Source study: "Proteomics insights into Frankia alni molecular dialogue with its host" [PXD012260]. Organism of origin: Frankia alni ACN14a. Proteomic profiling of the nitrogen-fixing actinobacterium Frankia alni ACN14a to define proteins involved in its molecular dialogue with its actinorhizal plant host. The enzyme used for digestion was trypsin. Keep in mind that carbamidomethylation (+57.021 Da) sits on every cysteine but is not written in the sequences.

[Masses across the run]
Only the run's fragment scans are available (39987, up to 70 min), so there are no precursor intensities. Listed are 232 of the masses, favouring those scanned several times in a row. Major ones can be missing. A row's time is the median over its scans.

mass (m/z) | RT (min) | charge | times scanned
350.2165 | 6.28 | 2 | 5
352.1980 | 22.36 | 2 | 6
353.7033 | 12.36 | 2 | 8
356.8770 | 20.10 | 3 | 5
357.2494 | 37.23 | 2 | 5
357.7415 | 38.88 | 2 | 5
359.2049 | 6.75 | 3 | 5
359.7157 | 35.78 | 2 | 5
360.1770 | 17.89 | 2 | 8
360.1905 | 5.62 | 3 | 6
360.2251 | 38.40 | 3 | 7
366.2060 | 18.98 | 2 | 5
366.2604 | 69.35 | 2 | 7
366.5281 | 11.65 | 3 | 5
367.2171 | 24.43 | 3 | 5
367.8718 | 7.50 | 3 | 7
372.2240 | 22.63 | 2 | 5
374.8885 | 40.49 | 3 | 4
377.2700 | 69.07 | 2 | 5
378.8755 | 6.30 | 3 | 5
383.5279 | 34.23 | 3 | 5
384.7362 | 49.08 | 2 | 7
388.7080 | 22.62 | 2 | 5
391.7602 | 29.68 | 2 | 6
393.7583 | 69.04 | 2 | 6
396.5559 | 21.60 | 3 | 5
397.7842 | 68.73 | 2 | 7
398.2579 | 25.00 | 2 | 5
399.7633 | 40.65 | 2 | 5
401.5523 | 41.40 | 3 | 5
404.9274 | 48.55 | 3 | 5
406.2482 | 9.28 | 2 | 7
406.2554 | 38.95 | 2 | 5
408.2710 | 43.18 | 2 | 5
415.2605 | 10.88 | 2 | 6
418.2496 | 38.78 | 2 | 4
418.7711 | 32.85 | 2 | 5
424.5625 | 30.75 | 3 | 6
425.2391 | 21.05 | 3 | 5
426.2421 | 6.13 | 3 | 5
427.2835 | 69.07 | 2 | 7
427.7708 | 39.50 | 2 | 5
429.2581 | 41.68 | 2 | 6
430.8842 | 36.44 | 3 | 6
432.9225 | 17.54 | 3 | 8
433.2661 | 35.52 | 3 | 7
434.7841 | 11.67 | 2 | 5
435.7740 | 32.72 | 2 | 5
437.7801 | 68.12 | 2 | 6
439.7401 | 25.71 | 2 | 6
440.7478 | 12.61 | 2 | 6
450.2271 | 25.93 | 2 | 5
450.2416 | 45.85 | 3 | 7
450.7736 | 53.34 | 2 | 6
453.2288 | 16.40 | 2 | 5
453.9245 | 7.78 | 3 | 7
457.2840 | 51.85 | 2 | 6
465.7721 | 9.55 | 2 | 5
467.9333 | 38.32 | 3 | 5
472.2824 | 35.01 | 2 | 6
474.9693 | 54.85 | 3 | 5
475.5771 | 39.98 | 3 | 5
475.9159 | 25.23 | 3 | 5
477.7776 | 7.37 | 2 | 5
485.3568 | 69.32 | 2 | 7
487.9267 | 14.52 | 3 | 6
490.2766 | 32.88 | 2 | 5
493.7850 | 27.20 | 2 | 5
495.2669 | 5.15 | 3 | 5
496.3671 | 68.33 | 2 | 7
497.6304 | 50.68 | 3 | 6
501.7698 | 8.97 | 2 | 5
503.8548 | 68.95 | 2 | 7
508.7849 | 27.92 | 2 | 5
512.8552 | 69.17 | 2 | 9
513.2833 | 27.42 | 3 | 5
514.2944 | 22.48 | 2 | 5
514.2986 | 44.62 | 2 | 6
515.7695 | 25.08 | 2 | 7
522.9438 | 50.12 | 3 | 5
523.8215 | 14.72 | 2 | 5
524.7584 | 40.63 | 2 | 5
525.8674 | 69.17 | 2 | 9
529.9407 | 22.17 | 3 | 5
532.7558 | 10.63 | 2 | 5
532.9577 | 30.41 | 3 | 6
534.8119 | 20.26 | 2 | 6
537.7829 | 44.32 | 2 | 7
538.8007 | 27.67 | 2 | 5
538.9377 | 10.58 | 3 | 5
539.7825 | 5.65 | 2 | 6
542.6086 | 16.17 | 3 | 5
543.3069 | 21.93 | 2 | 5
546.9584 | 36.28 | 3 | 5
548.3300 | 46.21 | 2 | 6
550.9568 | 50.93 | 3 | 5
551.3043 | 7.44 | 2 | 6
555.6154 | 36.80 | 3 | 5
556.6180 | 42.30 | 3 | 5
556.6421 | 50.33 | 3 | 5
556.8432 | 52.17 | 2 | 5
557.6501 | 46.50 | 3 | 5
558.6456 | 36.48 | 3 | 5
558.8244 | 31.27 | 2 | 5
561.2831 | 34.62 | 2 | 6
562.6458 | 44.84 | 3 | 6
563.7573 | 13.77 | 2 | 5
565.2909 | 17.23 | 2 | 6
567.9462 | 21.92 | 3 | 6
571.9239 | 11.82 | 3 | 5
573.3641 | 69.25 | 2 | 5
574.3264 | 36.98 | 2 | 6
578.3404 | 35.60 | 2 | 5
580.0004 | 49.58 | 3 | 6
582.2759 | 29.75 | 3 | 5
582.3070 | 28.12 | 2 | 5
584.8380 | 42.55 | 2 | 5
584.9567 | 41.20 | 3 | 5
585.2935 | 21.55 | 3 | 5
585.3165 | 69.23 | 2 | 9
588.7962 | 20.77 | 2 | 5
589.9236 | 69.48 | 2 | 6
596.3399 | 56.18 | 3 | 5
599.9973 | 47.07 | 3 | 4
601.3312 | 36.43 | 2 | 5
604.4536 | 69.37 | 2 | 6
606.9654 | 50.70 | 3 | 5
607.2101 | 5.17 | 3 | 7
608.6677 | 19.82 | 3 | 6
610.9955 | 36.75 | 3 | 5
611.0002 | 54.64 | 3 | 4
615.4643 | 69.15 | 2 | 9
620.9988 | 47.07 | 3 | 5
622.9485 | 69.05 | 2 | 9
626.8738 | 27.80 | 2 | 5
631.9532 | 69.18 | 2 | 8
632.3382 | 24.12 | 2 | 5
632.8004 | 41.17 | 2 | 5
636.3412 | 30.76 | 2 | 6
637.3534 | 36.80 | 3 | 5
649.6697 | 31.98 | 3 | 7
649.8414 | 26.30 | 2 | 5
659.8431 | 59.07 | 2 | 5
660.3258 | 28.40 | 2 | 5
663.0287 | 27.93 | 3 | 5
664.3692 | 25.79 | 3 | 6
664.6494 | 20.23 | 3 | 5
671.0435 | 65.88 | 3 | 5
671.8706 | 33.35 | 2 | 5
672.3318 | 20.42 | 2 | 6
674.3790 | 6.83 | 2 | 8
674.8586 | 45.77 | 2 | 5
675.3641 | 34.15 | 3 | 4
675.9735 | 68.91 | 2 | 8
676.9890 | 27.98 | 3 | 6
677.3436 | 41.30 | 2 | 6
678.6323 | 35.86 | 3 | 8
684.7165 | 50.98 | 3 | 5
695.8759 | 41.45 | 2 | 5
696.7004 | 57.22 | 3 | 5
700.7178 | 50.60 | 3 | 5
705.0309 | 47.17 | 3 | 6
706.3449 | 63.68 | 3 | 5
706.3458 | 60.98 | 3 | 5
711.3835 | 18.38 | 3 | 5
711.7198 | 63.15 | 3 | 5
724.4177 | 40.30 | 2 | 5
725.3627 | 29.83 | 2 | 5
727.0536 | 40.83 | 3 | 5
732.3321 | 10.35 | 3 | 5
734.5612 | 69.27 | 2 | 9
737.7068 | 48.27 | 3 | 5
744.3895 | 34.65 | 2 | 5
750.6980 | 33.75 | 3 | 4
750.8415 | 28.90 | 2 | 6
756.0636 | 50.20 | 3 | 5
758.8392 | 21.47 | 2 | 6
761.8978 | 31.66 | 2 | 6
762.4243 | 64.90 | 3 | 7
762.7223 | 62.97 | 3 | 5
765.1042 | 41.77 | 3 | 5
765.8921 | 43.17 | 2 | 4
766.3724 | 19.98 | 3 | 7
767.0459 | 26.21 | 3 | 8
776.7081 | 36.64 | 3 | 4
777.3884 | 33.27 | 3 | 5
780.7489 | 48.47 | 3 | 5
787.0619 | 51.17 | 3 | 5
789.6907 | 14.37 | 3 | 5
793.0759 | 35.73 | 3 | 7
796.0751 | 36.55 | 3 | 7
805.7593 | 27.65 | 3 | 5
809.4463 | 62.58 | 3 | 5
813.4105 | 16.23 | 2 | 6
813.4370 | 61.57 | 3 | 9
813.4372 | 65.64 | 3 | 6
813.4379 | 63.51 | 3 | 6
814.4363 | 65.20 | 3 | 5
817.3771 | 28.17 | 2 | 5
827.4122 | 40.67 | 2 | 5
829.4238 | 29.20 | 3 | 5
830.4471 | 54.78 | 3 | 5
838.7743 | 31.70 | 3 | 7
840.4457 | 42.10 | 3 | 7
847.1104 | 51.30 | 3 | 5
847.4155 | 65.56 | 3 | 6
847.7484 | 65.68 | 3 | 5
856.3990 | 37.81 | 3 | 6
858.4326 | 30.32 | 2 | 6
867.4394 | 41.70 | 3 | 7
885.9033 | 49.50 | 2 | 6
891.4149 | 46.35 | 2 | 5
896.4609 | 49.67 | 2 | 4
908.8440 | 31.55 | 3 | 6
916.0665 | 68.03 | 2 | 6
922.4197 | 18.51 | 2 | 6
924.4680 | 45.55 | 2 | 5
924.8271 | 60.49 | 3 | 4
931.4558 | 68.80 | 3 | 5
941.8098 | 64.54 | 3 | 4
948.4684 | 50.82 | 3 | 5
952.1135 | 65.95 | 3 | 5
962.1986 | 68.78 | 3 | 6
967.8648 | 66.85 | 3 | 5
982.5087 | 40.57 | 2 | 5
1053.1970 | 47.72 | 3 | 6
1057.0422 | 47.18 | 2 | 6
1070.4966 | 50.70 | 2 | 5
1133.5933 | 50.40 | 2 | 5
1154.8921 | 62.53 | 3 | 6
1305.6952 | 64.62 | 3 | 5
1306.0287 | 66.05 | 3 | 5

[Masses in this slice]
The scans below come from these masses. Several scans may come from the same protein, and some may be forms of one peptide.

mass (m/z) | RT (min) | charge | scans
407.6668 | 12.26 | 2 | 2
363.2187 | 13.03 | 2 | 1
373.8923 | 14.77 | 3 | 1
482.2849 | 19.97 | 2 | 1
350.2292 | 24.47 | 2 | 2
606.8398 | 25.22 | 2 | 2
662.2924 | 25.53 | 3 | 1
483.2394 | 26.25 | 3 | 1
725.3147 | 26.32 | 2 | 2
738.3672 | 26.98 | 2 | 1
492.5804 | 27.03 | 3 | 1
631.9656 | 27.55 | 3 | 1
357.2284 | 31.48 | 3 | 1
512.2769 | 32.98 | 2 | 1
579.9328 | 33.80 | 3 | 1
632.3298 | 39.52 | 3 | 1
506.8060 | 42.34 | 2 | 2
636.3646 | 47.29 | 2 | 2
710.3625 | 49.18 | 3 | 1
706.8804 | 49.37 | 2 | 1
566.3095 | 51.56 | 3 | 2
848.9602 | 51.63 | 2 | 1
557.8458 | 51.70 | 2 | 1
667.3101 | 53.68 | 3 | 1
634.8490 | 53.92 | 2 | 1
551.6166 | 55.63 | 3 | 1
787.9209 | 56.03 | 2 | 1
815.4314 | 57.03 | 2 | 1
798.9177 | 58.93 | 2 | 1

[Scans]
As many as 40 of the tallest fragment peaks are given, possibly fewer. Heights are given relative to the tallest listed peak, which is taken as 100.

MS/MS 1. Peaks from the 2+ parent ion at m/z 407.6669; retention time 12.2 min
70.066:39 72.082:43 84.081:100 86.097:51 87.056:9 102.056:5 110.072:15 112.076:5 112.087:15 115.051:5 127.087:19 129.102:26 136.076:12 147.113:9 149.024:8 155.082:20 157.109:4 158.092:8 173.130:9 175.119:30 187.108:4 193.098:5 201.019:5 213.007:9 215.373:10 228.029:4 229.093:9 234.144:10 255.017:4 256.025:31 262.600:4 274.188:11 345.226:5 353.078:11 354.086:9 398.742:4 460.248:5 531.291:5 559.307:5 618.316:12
Hits: unassigned

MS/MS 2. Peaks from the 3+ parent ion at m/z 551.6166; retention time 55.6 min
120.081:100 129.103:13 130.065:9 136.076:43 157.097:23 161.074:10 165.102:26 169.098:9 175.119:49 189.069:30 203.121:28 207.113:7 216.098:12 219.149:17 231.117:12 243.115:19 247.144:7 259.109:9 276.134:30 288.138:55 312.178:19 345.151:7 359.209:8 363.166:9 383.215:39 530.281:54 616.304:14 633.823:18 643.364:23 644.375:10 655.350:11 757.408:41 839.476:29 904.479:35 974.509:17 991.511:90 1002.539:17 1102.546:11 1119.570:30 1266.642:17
Hits:
1. VGMVFQSFNLFAHR - high
Ion assignments: 175.119 y1; 312.178 y2; 383.215 y3; 530.281 y4; 643.364 y5; 757.408 y6; 904.479 y7; 991.511 y8; 1119.570 y9; 1266.642 y10; 633.823 y10++; 157.097 b2; 288.138 b3; 1102.546 y9-NH3; 129.103 a2; 161.074 int. GM-CO; 189.069 int. GM; 203.121 int. MV-CO; 216.098 int. QS; 219.149 int. VF-CO; 231.117 int. MV; 247.144 int. VF; 276.134 int. FQ; 363.166 int. FQS; 120.081 immonium F

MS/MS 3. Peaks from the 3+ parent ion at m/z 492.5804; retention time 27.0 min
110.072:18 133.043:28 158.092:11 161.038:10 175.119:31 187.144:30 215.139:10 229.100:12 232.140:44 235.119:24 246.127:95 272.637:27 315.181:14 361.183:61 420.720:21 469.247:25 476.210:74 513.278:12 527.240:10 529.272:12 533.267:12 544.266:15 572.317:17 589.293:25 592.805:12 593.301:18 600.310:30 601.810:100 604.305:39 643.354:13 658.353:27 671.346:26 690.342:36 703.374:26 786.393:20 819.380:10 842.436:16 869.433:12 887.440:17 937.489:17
Hits:
1. CINRLETIDEGR - high
Ion assignments: 175.119 y1; 232.140 y2; 361.183 y3; 476.210 y4; 589.293 y5; 690.342 y6; 819.380 y7; 601.810 y10++; 658.353 y11++; 544.266 b4; 272.637 b4++; 786.393 b6; 887.440 b7; 158.092 y1-NH3; 592.805 y10-H2O++; 593.301 y10-NH3++; 527.240 b4-NH3; 869.433 b7-H2O; 133.043 a1; 246.127 a2; 187.144 int. TI-CO; 215.139 int. TI; 513.278 int. NRLE

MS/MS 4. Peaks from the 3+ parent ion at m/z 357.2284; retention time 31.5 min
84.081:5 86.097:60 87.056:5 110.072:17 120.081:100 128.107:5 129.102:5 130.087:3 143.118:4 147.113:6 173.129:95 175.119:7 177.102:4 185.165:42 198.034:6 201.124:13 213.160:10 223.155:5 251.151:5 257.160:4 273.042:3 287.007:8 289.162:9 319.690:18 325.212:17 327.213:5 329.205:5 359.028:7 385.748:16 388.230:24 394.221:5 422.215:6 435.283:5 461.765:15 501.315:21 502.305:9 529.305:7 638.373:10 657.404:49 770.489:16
Hits:
1. SIVLGLRPSK - fairly high
Ion assignments: 147.113 y1; 657.404 y6; 329.205 y6++; 770.489 y7; 385.748 y7++; 435.283 y8++; 201.124 b2; 129.102 y1-H2O; 130.087 y1-NH3; 173.129 a2; 185.165 int. IV-CO; 213.160 int. IV; 327.213 int. GLR; 84.081 immonium K-NH3; 86.097 immonium L/I
Likely co-fragmented peptide: FGGGLHIVGGR (3+), giving 175.119 y1; 289.162 y3; 388.230 y4; 501.315 y5; 638.373 y6

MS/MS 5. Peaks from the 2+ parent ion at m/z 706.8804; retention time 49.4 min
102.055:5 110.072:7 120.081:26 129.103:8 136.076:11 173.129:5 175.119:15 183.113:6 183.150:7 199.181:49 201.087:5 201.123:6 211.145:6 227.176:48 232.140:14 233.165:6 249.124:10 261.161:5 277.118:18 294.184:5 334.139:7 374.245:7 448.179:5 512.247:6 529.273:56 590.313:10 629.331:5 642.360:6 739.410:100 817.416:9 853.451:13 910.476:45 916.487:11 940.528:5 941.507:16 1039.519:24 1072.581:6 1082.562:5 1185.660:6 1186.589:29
Hits:
1. ILFEGNPLPAEGR - high
Ion assignments: 175.119 y1; 232.140 y2; 529.273 y5; 642.360 y6; 739.410 y7; 853.451 y8; 910.476 y9; 1039.519 y10; 1186.589 y11; 227.176 b2; 374.245 b3; 512.247 y5-NH3; 199.181 a2; 183.150 int. PL-CO; 201.087 int. AE; 211.145 int. PL; 233.165 int. LF-CO; 249.124 int. FE-CO; 261.161 int. LF; 277.118 int. FE; 334.139 int. FEG; 102.055 immonium E; 120.081 immonium F
Likely co-fragmented peptide: IILGVVTADAGQVR (2+), giving 817.416 y8; 916.487 y9; 1072.581 y11; 1185.660 y12

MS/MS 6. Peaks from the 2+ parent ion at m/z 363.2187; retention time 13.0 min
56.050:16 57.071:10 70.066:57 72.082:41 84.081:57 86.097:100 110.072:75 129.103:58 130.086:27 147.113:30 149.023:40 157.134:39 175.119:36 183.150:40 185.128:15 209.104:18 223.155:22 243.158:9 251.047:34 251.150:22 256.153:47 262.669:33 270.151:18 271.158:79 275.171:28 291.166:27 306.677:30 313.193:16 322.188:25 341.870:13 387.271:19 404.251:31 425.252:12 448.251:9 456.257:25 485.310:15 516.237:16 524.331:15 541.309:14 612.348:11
Hits:
1. LAATPPR - medium
Ion assignments: 175.119 y1; 541.309 y5; 271.158 y5++; 612.348 y6; 306.677 y6++; 185.128 b2; 157.134 a2; 70.066 immonium P; 86.097 immonium L/I

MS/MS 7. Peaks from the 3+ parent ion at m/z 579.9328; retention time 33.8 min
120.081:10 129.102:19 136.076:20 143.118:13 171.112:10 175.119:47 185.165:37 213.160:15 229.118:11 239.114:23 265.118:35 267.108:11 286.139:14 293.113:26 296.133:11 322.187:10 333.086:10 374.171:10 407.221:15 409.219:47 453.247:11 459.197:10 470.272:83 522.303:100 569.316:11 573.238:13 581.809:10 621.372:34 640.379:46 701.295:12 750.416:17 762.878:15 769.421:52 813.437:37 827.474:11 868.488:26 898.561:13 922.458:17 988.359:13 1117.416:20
Hits:
1. THGYNQDGDEVISFR - high
Ion assignments: 175.119 y1; 322.187 y2; 409.219 y3; 522.303 y4; 621.372 y5; 750.416 y6; 922.458 y8; 239.114 b2; 296.133 b3; 459.197 b4; 573.238 b5; 701.295 b6; 988.359 b9; 1117.416 b10; 185.165 int. VI-CO; 213.160 int. VI; 229.118 int. EV; 120.081 immonium F; 136.076 immonium Y
Likely co-fragmented peptide: EYVEGLPPTR (2+), giving 293.113 b2; 470.272 y4; 640.379 y6; 769.421 y7; 868.488 y8

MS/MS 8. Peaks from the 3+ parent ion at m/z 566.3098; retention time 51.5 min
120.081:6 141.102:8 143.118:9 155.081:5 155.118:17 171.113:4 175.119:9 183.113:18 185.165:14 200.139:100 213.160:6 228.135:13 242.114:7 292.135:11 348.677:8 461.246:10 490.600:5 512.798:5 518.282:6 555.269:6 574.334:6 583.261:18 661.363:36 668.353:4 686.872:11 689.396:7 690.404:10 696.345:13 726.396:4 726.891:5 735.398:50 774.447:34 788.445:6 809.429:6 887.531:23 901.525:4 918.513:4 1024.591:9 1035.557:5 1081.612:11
Hits:
1. NIPGSFGHLISLTANR - high
Ion assignments: 175.119 y1; 461.246 y4; 574.334 y5; 661.363 y6; 774.447 y7; 887.531 y8; 1024.591 y9; 512.798 y9++; 1081.612 y10; 686.872 y13++; 735.398 y14++; 490.600 y14+++; 228.135 b2; 726.396 y14-H2O++; 726.891 y14-NH3++; 200.139 a2; 155.081 int. PG; 242.114 int. PGS; 583.261 int. PGSFGH; 120.081 immonium F

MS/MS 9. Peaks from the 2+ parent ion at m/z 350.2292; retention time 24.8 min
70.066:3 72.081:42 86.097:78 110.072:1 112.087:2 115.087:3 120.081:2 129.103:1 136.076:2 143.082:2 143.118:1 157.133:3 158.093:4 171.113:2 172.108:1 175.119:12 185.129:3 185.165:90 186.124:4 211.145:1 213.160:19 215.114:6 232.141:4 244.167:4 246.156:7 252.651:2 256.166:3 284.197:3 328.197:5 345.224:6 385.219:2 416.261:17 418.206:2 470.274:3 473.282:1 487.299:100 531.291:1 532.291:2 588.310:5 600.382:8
Hits:
1. VIAAIGR - fairly high
Ion assignments: 175.119 y1; 232.141 y2; 345.224 y3; 416.261 y4; 487.299 y5; 600.382 y6; 213.160 b2; 284.197 b3; 158.093 y1-NH3; 215.114 y2-NH3; 328.197 y3-NH3; 470.274 y5-NH3; 185.165 a2; 115.087 int. AA-CO; 143.082 int. AA; 143.118 int. IG-CO; 157.133 int. IA-CO; 171.113 int. IG; 185.129 int. IA; 256.166 int. IAA; 72.081 immonium V; 86.097 immonium L/I; 112.087 immonium R-NH3

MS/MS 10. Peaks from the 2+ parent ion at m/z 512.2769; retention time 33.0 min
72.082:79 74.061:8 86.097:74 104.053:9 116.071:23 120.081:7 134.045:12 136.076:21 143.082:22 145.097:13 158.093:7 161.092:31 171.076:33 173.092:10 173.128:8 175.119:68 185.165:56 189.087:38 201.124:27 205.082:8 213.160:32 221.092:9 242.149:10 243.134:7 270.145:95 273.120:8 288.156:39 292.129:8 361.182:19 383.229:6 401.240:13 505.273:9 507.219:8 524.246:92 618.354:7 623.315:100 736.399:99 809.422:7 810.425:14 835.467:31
Hits:
1. STVLVYADR - high
Ion assignments: 175.119 y1; 361.182 y3; 524.246 y4; 623.315 y5; 736.399 y6; 835.467 y7; 189.087 b2; 288.156 b3; 401.240 b4; 158.093 y1-NH3; 273.120 y2-NH3; 507.219 y4-NH3; 171.076 b2-H2O; 270.145 b3-H2O; 383.229 b4-H2O; 161.092 a2; 173.128 int. TV-CO; 185.165 int. VL-CO; 201.124 int. TV; 213.160 int. VL; 72.082 immonium V; 74.061 immonium T; 86.097 immonium L/I; 136.076 immonium Y

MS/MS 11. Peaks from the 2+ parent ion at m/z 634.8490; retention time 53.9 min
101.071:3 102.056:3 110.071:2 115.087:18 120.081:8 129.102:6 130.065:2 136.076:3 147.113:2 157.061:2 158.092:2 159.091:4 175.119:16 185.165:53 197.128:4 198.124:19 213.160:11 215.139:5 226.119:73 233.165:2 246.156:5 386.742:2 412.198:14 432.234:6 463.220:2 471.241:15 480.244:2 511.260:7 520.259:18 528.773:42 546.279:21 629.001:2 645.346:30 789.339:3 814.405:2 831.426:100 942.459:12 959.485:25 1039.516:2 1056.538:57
Hits:
1. VIPQWVNWAR - high
Ion assignments: 175.119 y1; 246.156 y2; 432.234 y3; 546.279 y4; 645.346 y5; 831.426 y6; 959.485 y7; 480.244 y7++; 1056.538 y8; 528.773 y8++; 213.160 b2; 158.092 y1-NH3; 814.405 y6-NH3; 942.459 y7-NH3; 1039.516 y8-NH3; 520.259 y8-NH3++; 185.165 a2; 198.124 int. PQ-CO; 226.119 int. PQ; 412.198 int. PQW; 101.071 immonium Q; 159.091 immonium W

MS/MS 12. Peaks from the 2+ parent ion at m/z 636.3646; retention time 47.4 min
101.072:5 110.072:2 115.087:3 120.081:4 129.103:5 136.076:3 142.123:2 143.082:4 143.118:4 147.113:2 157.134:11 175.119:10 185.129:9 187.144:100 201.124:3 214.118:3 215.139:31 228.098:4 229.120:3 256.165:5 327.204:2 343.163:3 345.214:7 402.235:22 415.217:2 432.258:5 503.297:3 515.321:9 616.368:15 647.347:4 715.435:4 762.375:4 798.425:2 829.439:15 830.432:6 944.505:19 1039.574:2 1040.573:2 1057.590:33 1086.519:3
Hits:
1. TILDNVTLGPTK - high
Ion assignments: 147.113 y1; 345.214 y3; 402.235 y4; 515.321 y5; 616.368 y6; 715.435 y7; 944.505 y9; 1057.590 y10; 215.139 b2; 129.103 y1-H2O; 327.204 y3-H2O; 1039.574 y10-H2O; 187.144 a2; 201.124 int. VT; 214.118 int. NV; 229.120 int. LD; 343.163 int. LDN; 1040.573 y10-H2O isotope

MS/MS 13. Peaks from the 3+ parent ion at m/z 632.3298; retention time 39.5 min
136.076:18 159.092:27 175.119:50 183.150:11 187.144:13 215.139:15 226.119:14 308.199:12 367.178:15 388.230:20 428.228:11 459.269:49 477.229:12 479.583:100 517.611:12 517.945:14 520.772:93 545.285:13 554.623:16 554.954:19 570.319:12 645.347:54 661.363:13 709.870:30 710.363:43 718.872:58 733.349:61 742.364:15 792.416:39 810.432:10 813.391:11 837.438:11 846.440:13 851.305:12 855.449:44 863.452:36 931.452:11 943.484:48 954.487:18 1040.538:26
Hits:
1. GHGPQPPALPPLPDSSTAR - fairly high
Ion assignments: 175.119 y1; 733.349 y7; 367.178 y7++; 846.440 y8; 943.484 y9; 1040.538 y10; 520.772 y10++; 661.363 y13++; 742.364 b8; 855.449 b9; 428.228 b9++; 837.438 b9-H2O; 308.199 int. LPP

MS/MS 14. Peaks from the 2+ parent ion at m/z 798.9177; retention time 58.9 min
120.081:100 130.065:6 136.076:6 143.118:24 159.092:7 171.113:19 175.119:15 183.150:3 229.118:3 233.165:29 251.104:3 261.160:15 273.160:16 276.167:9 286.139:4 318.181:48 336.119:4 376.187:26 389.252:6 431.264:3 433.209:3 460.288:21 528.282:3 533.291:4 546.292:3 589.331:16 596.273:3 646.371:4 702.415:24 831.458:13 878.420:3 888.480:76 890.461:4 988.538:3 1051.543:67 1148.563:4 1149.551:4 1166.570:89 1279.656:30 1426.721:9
Hits:
1. GIFLDYGELEALTR - high
Ion assignments: 175.119 y1; 276.167 y2; 389.252 y3; 460.288 y4; 589.331 y5; 702.415 y6; 831.458 y7; 888.480 y8; 1051.543 y9; 1166.570 y10; 1279.656 y11; 1426.721 y12; 171.113 b2; 318.181 b3; 431.264 b4; 546.292 b5; 1148.563 y10-H2O; 1149.551 y10-NH3; 528.282 b5-H2O; 143.118 a2; 229.118 int. LD; 233.165 int. IF-CO; 261.160 int. IF; 336.119 int. DYG; 376.187 int. FLD; 120.081 immonium F; 136.076 immonium Y

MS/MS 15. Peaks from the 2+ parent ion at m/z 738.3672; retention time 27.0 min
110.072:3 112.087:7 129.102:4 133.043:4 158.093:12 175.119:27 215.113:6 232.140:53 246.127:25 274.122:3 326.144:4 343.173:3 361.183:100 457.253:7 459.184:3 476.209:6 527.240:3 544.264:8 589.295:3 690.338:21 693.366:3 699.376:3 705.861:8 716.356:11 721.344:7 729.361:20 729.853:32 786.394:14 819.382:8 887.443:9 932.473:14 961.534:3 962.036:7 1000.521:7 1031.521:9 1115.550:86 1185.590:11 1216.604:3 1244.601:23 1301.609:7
Same neutral mass as scan 3, at another charge and at about the same time. Recurring here: scan 3's b7, y1, y2, y3, y4, y5, y6 and y7.
Hits:
1. CINRLETIDEGR - high
Ion assignments: 175.119 y1; 232.140 y2; 361.183 y3; 476.209 y4; 589.295 y5; 690.338 y6; 819.382 y7; 932.473 y8; 274.122 b2; 544.264 b4; 786.394 b6; 887.443 b7; 1000.521 b8; 1115.550 b9; 1244.601 b10; 1301.609 b11; 158.093 y1-NH3; 215.113 y2-NH3; 343.173 y3-H2O; 459.184 y4-NH3; 1185.590 y10-NH3; 527.240 b4-NH3; 133.043 a1; 246.127 a2; 1216.604 a10; 729.361 prec-H2O++; 729.853 prec-NH3++; 112.087 immonium R-NH3

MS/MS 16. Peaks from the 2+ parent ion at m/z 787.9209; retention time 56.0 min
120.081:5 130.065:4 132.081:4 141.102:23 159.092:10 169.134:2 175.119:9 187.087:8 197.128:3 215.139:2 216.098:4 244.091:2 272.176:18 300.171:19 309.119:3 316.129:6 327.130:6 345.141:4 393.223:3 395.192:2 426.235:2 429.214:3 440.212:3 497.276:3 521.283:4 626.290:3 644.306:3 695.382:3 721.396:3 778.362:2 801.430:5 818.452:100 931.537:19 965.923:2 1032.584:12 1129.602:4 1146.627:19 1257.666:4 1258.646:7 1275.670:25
Hits:
1. LWENTLPSIQAFR - high
Ion assignments: 175.119 y1; 393.223 y3; 521.283 y4; 721.396 y6; 818.452 y7; 931.537 y8; 1032.584 y9; 1146.627 y10; 1275.670 y11; 300.171 b2; 429.214 b3; 644.306 b5; 801.430 y7-NH3; 1129.602 y10-NH3; 1257.666 y11-H2O; 1258.646 y11-NH3; 626.290 b5-H2O; 272.176 a2; 197.128 int. TL-H2O; 215.139 int. TL; 216.098 int. NT; 244.091 int. EN; 316.129 int. WE; 327.130 int. ENT-H2O; 345.141 int. ENT; 426.235 int. NTLP; 497.276 int. PSIQA; 120.081 immonium F; 159.092 immonium W

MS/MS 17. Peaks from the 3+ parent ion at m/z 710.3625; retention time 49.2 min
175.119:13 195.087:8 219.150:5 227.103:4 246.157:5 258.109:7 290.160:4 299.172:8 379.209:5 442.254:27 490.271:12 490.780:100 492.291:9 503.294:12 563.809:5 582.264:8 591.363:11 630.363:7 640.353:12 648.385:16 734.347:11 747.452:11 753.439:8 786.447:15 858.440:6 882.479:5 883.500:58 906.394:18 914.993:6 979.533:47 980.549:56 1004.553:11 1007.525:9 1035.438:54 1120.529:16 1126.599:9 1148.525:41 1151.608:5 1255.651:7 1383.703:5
Hits: unknown
Some peaks fit a peptide that may have been co-isolated: HGLALVGVQEFPELHGGTLR (3+), giving 175.119 y1; 195.087 b2; 379.209 b4; 492.291 b5; 503.294 y5; 591.363 b6; 640.353 y6; 648.385 b7; 747.452 b8; 753.439 y7; 882.479 y8; 979.533 y9; 1004.553 b10; 1126.599 y10; 1255.651 y11; 1383.703 y12

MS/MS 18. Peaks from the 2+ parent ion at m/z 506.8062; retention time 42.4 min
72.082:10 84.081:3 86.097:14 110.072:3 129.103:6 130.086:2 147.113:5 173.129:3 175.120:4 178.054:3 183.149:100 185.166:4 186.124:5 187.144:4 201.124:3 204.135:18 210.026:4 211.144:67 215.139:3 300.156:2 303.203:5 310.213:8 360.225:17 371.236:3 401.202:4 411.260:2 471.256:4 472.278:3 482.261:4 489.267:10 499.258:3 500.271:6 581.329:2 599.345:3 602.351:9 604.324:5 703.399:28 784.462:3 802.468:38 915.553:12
Hits:
1. PLVTLEGVGK - high
Ion assignments: 147.113 y1; 204.135 y2; 303.203 y3; 360.225 y4; 489.267 y5; 602.351 y6; 703.399 y7; 802.468 y8; 915.553 y9; 211.144 b2; 310.213 b3; 411.260 b4; 129.103 y1-H2O; 130.086 y1-NH3; 186.124 y2-H2O; 471.256 y5-H2O; 784.462 y8-H2O; 183.149 a2; 173.129 int. VT-CO; 187.144 int. TL-CO; 201.124 int. VT; 215.139 int. TL; 300.156 int. LEG; 401.202 int. TLEG; 72.082 immonium V; 84.081 immonium K-NH3; 86.097 immonium L/I

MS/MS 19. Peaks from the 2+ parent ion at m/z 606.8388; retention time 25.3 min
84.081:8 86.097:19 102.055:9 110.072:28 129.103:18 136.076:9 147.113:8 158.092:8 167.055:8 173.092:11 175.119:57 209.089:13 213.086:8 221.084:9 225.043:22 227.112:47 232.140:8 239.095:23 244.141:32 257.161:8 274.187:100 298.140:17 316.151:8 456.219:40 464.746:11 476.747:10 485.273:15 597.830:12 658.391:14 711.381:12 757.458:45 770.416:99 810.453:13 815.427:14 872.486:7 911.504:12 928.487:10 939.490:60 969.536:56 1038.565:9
Hits:
1. SRPDVGVVEVR - high
Ion assignments: 175.119 y1; 274.187 y2; 658.391 y6; 757.458 y7; 872.486 y8; 969.536 y9; 485.273 y9++; 244.141 b2; 456.219 b4; 711.381 b7; 810.453 b8; 939.490 b9; 1038.565 b10; 158.092 y1-NH3; 257.161 y2-NH3; 227.112 b2-NH3; 597.830 prec-H2O++; 213.086 int. PD; 102.055 immonium E

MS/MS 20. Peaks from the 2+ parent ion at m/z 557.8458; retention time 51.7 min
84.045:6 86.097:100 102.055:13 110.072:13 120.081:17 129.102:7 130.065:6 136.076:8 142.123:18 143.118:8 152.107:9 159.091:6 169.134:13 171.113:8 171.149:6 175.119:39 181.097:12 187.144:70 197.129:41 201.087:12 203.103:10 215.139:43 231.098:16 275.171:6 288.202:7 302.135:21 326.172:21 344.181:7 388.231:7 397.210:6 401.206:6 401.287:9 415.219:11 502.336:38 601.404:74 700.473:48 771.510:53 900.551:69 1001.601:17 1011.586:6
Hits:
1. LTEAVVTLLR - high
Ion assignments: 175.119 y1; 288.202 y2; 401.287 y3; 502.336 y4; 601.404 y5; 700.473 y6; 771.510 y7; 900.551 y8; 1001.601 y9; 215.139 b2; 344.181 b3; 415.219 b4; 197.129 b2-H2O; 326.172 b3-H2O; 397.210 b4-H2O; 187.144 a2; 143.118 int. AV-CO; 171.113 int. AV; 201.087 int. EA; 203.103 int. TE-CO; 231.098 int. TE; 302.135 int. TEA; 401.206 int. TEAV; 84.045 immonium E-H2O; 86.097 immonium L/I; 102.055 immonium E

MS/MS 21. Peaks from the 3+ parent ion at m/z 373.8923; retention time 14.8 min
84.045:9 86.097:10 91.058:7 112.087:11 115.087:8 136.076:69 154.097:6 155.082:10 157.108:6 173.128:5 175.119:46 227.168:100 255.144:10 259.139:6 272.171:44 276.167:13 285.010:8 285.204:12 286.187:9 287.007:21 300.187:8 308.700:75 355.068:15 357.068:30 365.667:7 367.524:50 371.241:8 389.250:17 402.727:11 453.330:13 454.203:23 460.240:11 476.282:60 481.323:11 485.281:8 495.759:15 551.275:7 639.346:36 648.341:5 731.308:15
Hits:
1. RKPVYSLTR - high
Ion assignments: 175.119 y1; 276.167 y2; 389.250 y3; 476.282 y4; 639.346 y5; 285.204 b2; 481.323 b4; 157.108 y1-H2O; 259.139 y2-NH3; 371.241 y3-H2O; 453.330 a4; 86.097 immonium L/I; 112.087 immonium R-NH3; 136.076 immonium Y

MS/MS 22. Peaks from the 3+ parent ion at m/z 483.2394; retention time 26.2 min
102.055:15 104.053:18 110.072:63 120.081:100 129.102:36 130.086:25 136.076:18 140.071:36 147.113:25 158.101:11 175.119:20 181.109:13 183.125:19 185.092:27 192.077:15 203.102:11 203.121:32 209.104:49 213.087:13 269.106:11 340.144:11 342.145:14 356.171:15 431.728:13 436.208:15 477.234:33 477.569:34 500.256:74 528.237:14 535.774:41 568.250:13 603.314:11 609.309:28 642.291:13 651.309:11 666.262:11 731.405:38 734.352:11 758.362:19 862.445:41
Hits:
1. ETFAHMAERVEK - high
Ion assignments: 147.113 y1; 731.405 y6; 862.445 y7; 431.728 y7++; 500.256 y8++; 535.774 y9++; 609.309 y10++; 129.102 y1-H2O; 130.086 y1-NH3; 213.087 b2-H2O; 568.250 b5-H2O; 528.237 b9-H2O++; 642.291 b11-H2O++; 102.055 a1; 203.102 a2; 477.234 prec-H2O+++; 181.109 int. AH-CO; 209.104 int. AH; 269.106 int. HM; 340.144 int. AHM; 356.171 int. FAH; 104.053 immonium M; 110.072 immonium H; 120.081 immonium F; 477.569 prec-H2O+++ isotope

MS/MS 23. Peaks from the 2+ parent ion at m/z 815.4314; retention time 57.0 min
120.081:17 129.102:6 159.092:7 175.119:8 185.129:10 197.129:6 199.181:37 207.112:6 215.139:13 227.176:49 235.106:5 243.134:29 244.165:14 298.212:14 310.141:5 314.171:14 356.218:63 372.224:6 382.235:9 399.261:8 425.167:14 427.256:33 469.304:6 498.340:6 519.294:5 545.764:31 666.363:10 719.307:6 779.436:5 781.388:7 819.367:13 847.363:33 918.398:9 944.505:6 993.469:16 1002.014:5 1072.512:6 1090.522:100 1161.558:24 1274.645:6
Hits:
1. ILEIAPPDDFFGAPK - high
Ion assignments: 244.165 y2; 372.224 y4; 519.294 y5; 666.363 y6; 781.388 y7; 993.469 y9; 1090.522 y10; 545.764 y10++; 1161.558 y11; 1274.645 y12; 227.176 b2; 356.218 b3; 469.304 b4; 129.102 y1-H2O; 1072.512 y10-H2O; 199.181 a2; 185.129 int. IA; 215.139 int. LE-CO; 243.134 int. LE; 310.141 int. PPD; 314.171 int. EIA; 425.167 int. PPDD; 427.256 int. LEIA; 719.307 int. PPDDFF; 120.081 immonium F

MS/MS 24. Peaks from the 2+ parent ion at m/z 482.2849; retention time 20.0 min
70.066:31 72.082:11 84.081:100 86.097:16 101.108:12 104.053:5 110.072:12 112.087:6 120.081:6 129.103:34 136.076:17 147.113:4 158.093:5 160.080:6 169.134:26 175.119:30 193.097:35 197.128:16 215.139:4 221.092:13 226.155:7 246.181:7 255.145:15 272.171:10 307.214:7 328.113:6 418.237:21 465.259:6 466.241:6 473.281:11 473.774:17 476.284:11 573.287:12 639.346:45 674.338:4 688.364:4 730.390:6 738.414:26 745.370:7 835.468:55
Relative to scan 21, the neutral mass is about 156.10 Da lighter. Recurring here: that scan's y1, y4 and y5.
Hits:
1. KPVYSLTR - high
Ion assignments: 175.119 y1; 476.284 y4; 639.346 y5; 738.414 y6; 835.468 y7; 418.237 y7++; 226.155 b2; 158.093 y1-NH3; 307.214 b3-H2O; 101.108 a1; 473.281 prec-H2O++; 473.774 prec-NH3++; 169.134 int. PV-CO; 197.128 int. PV; 215.139 int. LT; 70.066 immonium P; 72.082 immonium V; 84.081 immonium K-NH3; 86.097 immonium L/I; 112.087 immonium R-NH3; 136.076 immonium Y

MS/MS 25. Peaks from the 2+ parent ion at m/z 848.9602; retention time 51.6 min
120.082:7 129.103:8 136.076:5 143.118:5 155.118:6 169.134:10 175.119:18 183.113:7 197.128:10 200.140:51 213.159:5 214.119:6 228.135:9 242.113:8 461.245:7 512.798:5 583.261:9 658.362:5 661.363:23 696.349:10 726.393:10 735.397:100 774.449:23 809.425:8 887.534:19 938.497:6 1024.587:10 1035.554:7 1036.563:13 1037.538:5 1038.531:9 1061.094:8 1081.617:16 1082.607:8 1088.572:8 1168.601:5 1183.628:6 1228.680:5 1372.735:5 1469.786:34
Same neutral mass as scan 8, at another charge and at about the same time. Recurring here: scan 8's y4, y6, y7, y8, y9, y9++, y10 and y14++.
Hits:
1. NIPGSFGHLISLTANR - high
Ion assignments: 175.119 y1; 461.245 y4; 661.363 y6; 774.449 y7; 887.534 y8; 1024.587 y9; 512.798 y9++; 1081.617 y10; 1228.680 y11; 658.362 y12++; 1372.735 y13; 1469.786 y14; 735.397 y14++; 228.135 b2; 1036.563 b10; 726.393 y14-H2O++; 200.140 a2; 242.113 int. PGS; 583.261 int. PGSFGH; 120.082 immonium F

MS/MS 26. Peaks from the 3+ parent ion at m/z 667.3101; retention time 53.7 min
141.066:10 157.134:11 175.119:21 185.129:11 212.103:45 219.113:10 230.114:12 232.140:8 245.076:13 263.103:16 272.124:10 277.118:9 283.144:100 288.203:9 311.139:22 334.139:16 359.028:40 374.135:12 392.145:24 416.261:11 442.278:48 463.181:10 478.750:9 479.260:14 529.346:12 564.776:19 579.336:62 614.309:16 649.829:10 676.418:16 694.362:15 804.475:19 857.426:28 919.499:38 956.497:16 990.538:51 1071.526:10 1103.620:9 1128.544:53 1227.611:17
Hits:
1. YFEDFAVGDVYDHPLGR - high
Ion assignments: 175.119 y1; 232.140 y2; 442.278 y4; 579.336 y5; 694.362 y6; 857.426 y7; 956.497 y8; 478.750 y8++; 1071.526 y9; 1128.544 y10; 564.776 y10++; 1227.611 y11; 614.309 y11++; 649.829 y12++; 311.139 b2; 283.144 a2; 219.113 int. FA; 245.076 int. ED; 263.103 int. DF; 272.124 int. VGD; 277.118 int. FE; 334.139 int. DFA; 374.135 int. FED-H2O; 392.145 int. FED; 463.181 int. EDFA

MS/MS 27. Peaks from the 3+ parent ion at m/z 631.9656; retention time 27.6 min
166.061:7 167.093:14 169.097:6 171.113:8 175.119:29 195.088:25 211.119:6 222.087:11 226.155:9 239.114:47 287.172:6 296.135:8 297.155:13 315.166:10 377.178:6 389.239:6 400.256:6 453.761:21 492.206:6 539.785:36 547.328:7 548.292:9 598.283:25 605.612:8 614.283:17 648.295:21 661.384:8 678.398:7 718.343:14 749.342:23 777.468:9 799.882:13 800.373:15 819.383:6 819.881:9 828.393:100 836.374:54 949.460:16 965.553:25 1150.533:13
Compared with scan 7, the neutral mass is about 156.10 Da heavier. Recurring here: scan 7's b2, b3 and y1. Moved by the same mass: that scan's y4 to 678.398 (y5 here), y5 to 777.468 (y6 here).
Hits:
1. THGYNQDGDEVISFRR - high
Ion assignments: 175.119 y1; 678.398 y5; 777.468 y6; 389.239 y6++; 453.761 y7++; 539.785 y9++; 718.343 y12++; 799.882 y13++; 828.393 y14++; 598.283 y15+++; 239.114 b2; 296.135 b3; 548.292 y4-NH3; 661.384 y5-NH3; 819.383 y14-H2O++; 819.881 y14-NH3++; 211.119 a2; 167.093 int. HG-CO; 195.088 int. HG

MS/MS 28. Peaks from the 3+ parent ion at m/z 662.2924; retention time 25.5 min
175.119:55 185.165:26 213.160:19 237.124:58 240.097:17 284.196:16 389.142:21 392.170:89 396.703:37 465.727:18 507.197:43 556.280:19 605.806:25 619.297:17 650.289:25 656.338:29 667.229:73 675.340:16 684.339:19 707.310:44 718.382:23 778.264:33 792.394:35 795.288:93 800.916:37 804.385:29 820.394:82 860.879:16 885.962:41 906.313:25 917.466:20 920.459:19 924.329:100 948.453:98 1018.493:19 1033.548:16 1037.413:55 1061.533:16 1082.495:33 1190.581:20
Hits:
1. TYNRN[Deamidated]GIQIEQCDGCR - fairly high
2. TYN[Deamidated]RNGIQIEQCDGCR - very low
Positional isomers that this scan does not fully resolve.
Ion assignments, taking the likeliest candidate: 175.119 y1; 392.170 y3; 507.197 y4; 667.229 y5; 795.288 y6; 924.329 y7; 1037.413 y8; 860.879 y14++; 650.289 b5; 707.310 b6; 820.394 b7; 948.453 b8; 1061.533 b9; 1190.581 b10; 778.264 y6-NH3; 389.142 y6-H2O++; 906.313 y7-H2O; 465.727 b8-H2O++; 237.124 a2; 920.459 a8; 1033.548 a9

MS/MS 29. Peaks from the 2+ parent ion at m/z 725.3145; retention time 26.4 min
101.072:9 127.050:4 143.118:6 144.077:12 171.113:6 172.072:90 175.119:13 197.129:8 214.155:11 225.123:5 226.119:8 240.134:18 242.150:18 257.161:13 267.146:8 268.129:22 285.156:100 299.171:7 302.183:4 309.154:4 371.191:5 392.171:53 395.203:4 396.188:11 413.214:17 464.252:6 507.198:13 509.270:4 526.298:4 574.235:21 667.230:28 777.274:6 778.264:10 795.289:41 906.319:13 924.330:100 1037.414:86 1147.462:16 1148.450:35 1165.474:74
Against scan 28, this peptide measures about 535.24 Da lighter. Shared peaks include that scan's y1, y3, y4, y5, y6, y7 and y8. Shifted by that mass: that scan's b6 to 172.072 (b2 here), b7 to 285.156 (b3 here), b8 to 413.214 (b4 here), b9 to 526.298 (b5 here).
Hits:
1. NGIQIEQCDGCR - high
Ion assignments: 175.119 y1; 392.171 y3; 507.198 y4; 667.230 y5; 795.289 y6; 924.330 y7; 1037.414 y8; 1165.474 y9; 172.072 b2; 285.156 b3; 413.214 b4; 526.298 b5; 777.274 y6-H2O; 778.264 y6-NH3; 906.319 y7-H2O; 1147.462 y9-H2O; 1148.450 y9-NH3; 574.235 y9-H2O++; 267.146 b3-H2O; 268.129 b3-NH3; 395.203 b4-H2O; 396.188 b4-NH3; 509.270 b5-NH3; 144.077 a2; 257.161 a3; 143.118 int. GI-CO; 171.113 int. GI; 214.155 int. IQ-CO; 242.150 int. IQ; 299.171 int. GIQ; 371.191 int. QIE; 101.072 immonium Q

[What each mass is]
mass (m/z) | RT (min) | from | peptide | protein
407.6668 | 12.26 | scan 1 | not assigned | -
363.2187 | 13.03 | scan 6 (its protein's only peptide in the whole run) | LAATPPR (uncertain) | Uncharacterized protein (Q0RNV8), if the peptide is right (rests on one peptide)
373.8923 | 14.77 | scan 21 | RKPVYSLTR | Regulatory protein cII (Partial) (Q0REN5)
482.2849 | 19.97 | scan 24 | KPVYSLTR | Regulatory protein cII (Partial) (Q0REN5)
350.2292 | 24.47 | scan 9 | VIAAIGR | Two-component system response regulator (Q0RFI4)
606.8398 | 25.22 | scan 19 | SRPDVGVVEVR | Transcriptional regulator (Q0RK97)
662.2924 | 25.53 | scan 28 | TYNRN[Deamidated]GIQIEQCDGCR (site uncertain) | Transcription factor zinc-finger domain-containing protein (Q0RQA6)
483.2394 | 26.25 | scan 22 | ETFAHMAERVEK | Regulatory protein cII (Partial) (Q0REN5)
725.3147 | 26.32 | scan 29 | NGIQIEQCDGCR | Transcription factor zinc-finger domain-containing protein (Q0RQA6)
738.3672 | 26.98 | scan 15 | CINRLETIDEGR | gluA
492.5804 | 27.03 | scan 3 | CINRLETIDEGR | gluA
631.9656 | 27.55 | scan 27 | THGYNQDGDEVISFRR | Transcriptional regulator (Q0RK97)
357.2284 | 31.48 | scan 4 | SIVLGLRPSK | Transcriptional regulator (Q0RK97)
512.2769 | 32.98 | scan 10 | STVLVYADR | Two-component system response regulator (Q0RFI4)
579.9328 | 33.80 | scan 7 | THGYNQDGDEVISFR | Transcriptional regulator (Q0RK97)
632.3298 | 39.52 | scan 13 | GHGPQPPALPPLPDSSTAR | Transcriptional regulator (Q0RK97)
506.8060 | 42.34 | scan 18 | PLVTLEGVGK | gluA
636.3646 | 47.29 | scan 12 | TILDNVTLGPTK | gluA
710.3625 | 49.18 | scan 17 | not assigned | -
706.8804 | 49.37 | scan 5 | ILFEGNPLPAEGR | gluA
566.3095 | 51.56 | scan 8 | NIPGSFGHLISLTANR | Regulatory protein cII (Partial) (Q0REN5)
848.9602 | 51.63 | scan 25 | NIPGSFGHLISLTANR | Regulatory protein cII (Partial) (Q0REN5)
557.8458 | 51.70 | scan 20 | LTEAVVTLLR | Two-component system response regulator (Q0RFI4)
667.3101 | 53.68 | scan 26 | YFEDFAVGDVYDHPLGR | Transcriptional regulator (Q0RK97)
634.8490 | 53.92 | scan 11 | VIPQWVNWAR | Regulatory protein cII (Partial) (Q0REN5)
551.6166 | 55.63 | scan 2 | VGMVFQSFNLFAHR | gluA
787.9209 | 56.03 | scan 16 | LWENTLPSIQAFR | Regulatory protein cII (Partial) (Q0REN5)
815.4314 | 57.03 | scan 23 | ILEIAPPDDFFGAPK | gluA
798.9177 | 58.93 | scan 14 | GIFLDYGELEALTR | Transcription factor zinc-finger domain-containing protein (Q0RQA6)

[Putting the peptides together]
- Scans 2, 3, 5, 12, 15, 18 and 23: 6 peptides of ABC-type polar-amino-acid transporter (gluA, Q0RDX1). These scans cover residues 2-11, 48-72, 81-106 and 216-230 of its 244 residues.
- Scans 4, 7, 13, 19, 26 and 27: 6 peptides of Transcriptional regulator (FRAAL3417, Q0RK97). These scans cover residues 51-67, 150-186 and 194-212 of its 212 residues.
- Scans 8, 11, 16, 21, 22, 24 and 25: 6 peptides of Regulatory protein cII (Partial) (FRAAL5440, Q0REN5). These scans cover residues 43-58, 106-115, 215-223 and 232-256 of its 260 residues.
- Scans 9, 10 and 20: 3 peptides of Two-component system response regulator (FRAAL5119, Q0RFI4). These scans cover residues 2-10, 17-23 and 114-123 of its 142 residues.
- Scans 14, 28 and 29: 3 peptides of Transcription factor zinc-finger domain-containing protein (FRAAL1615, Q0RQA6). These scans cover residues 16-45 of its 105 residues.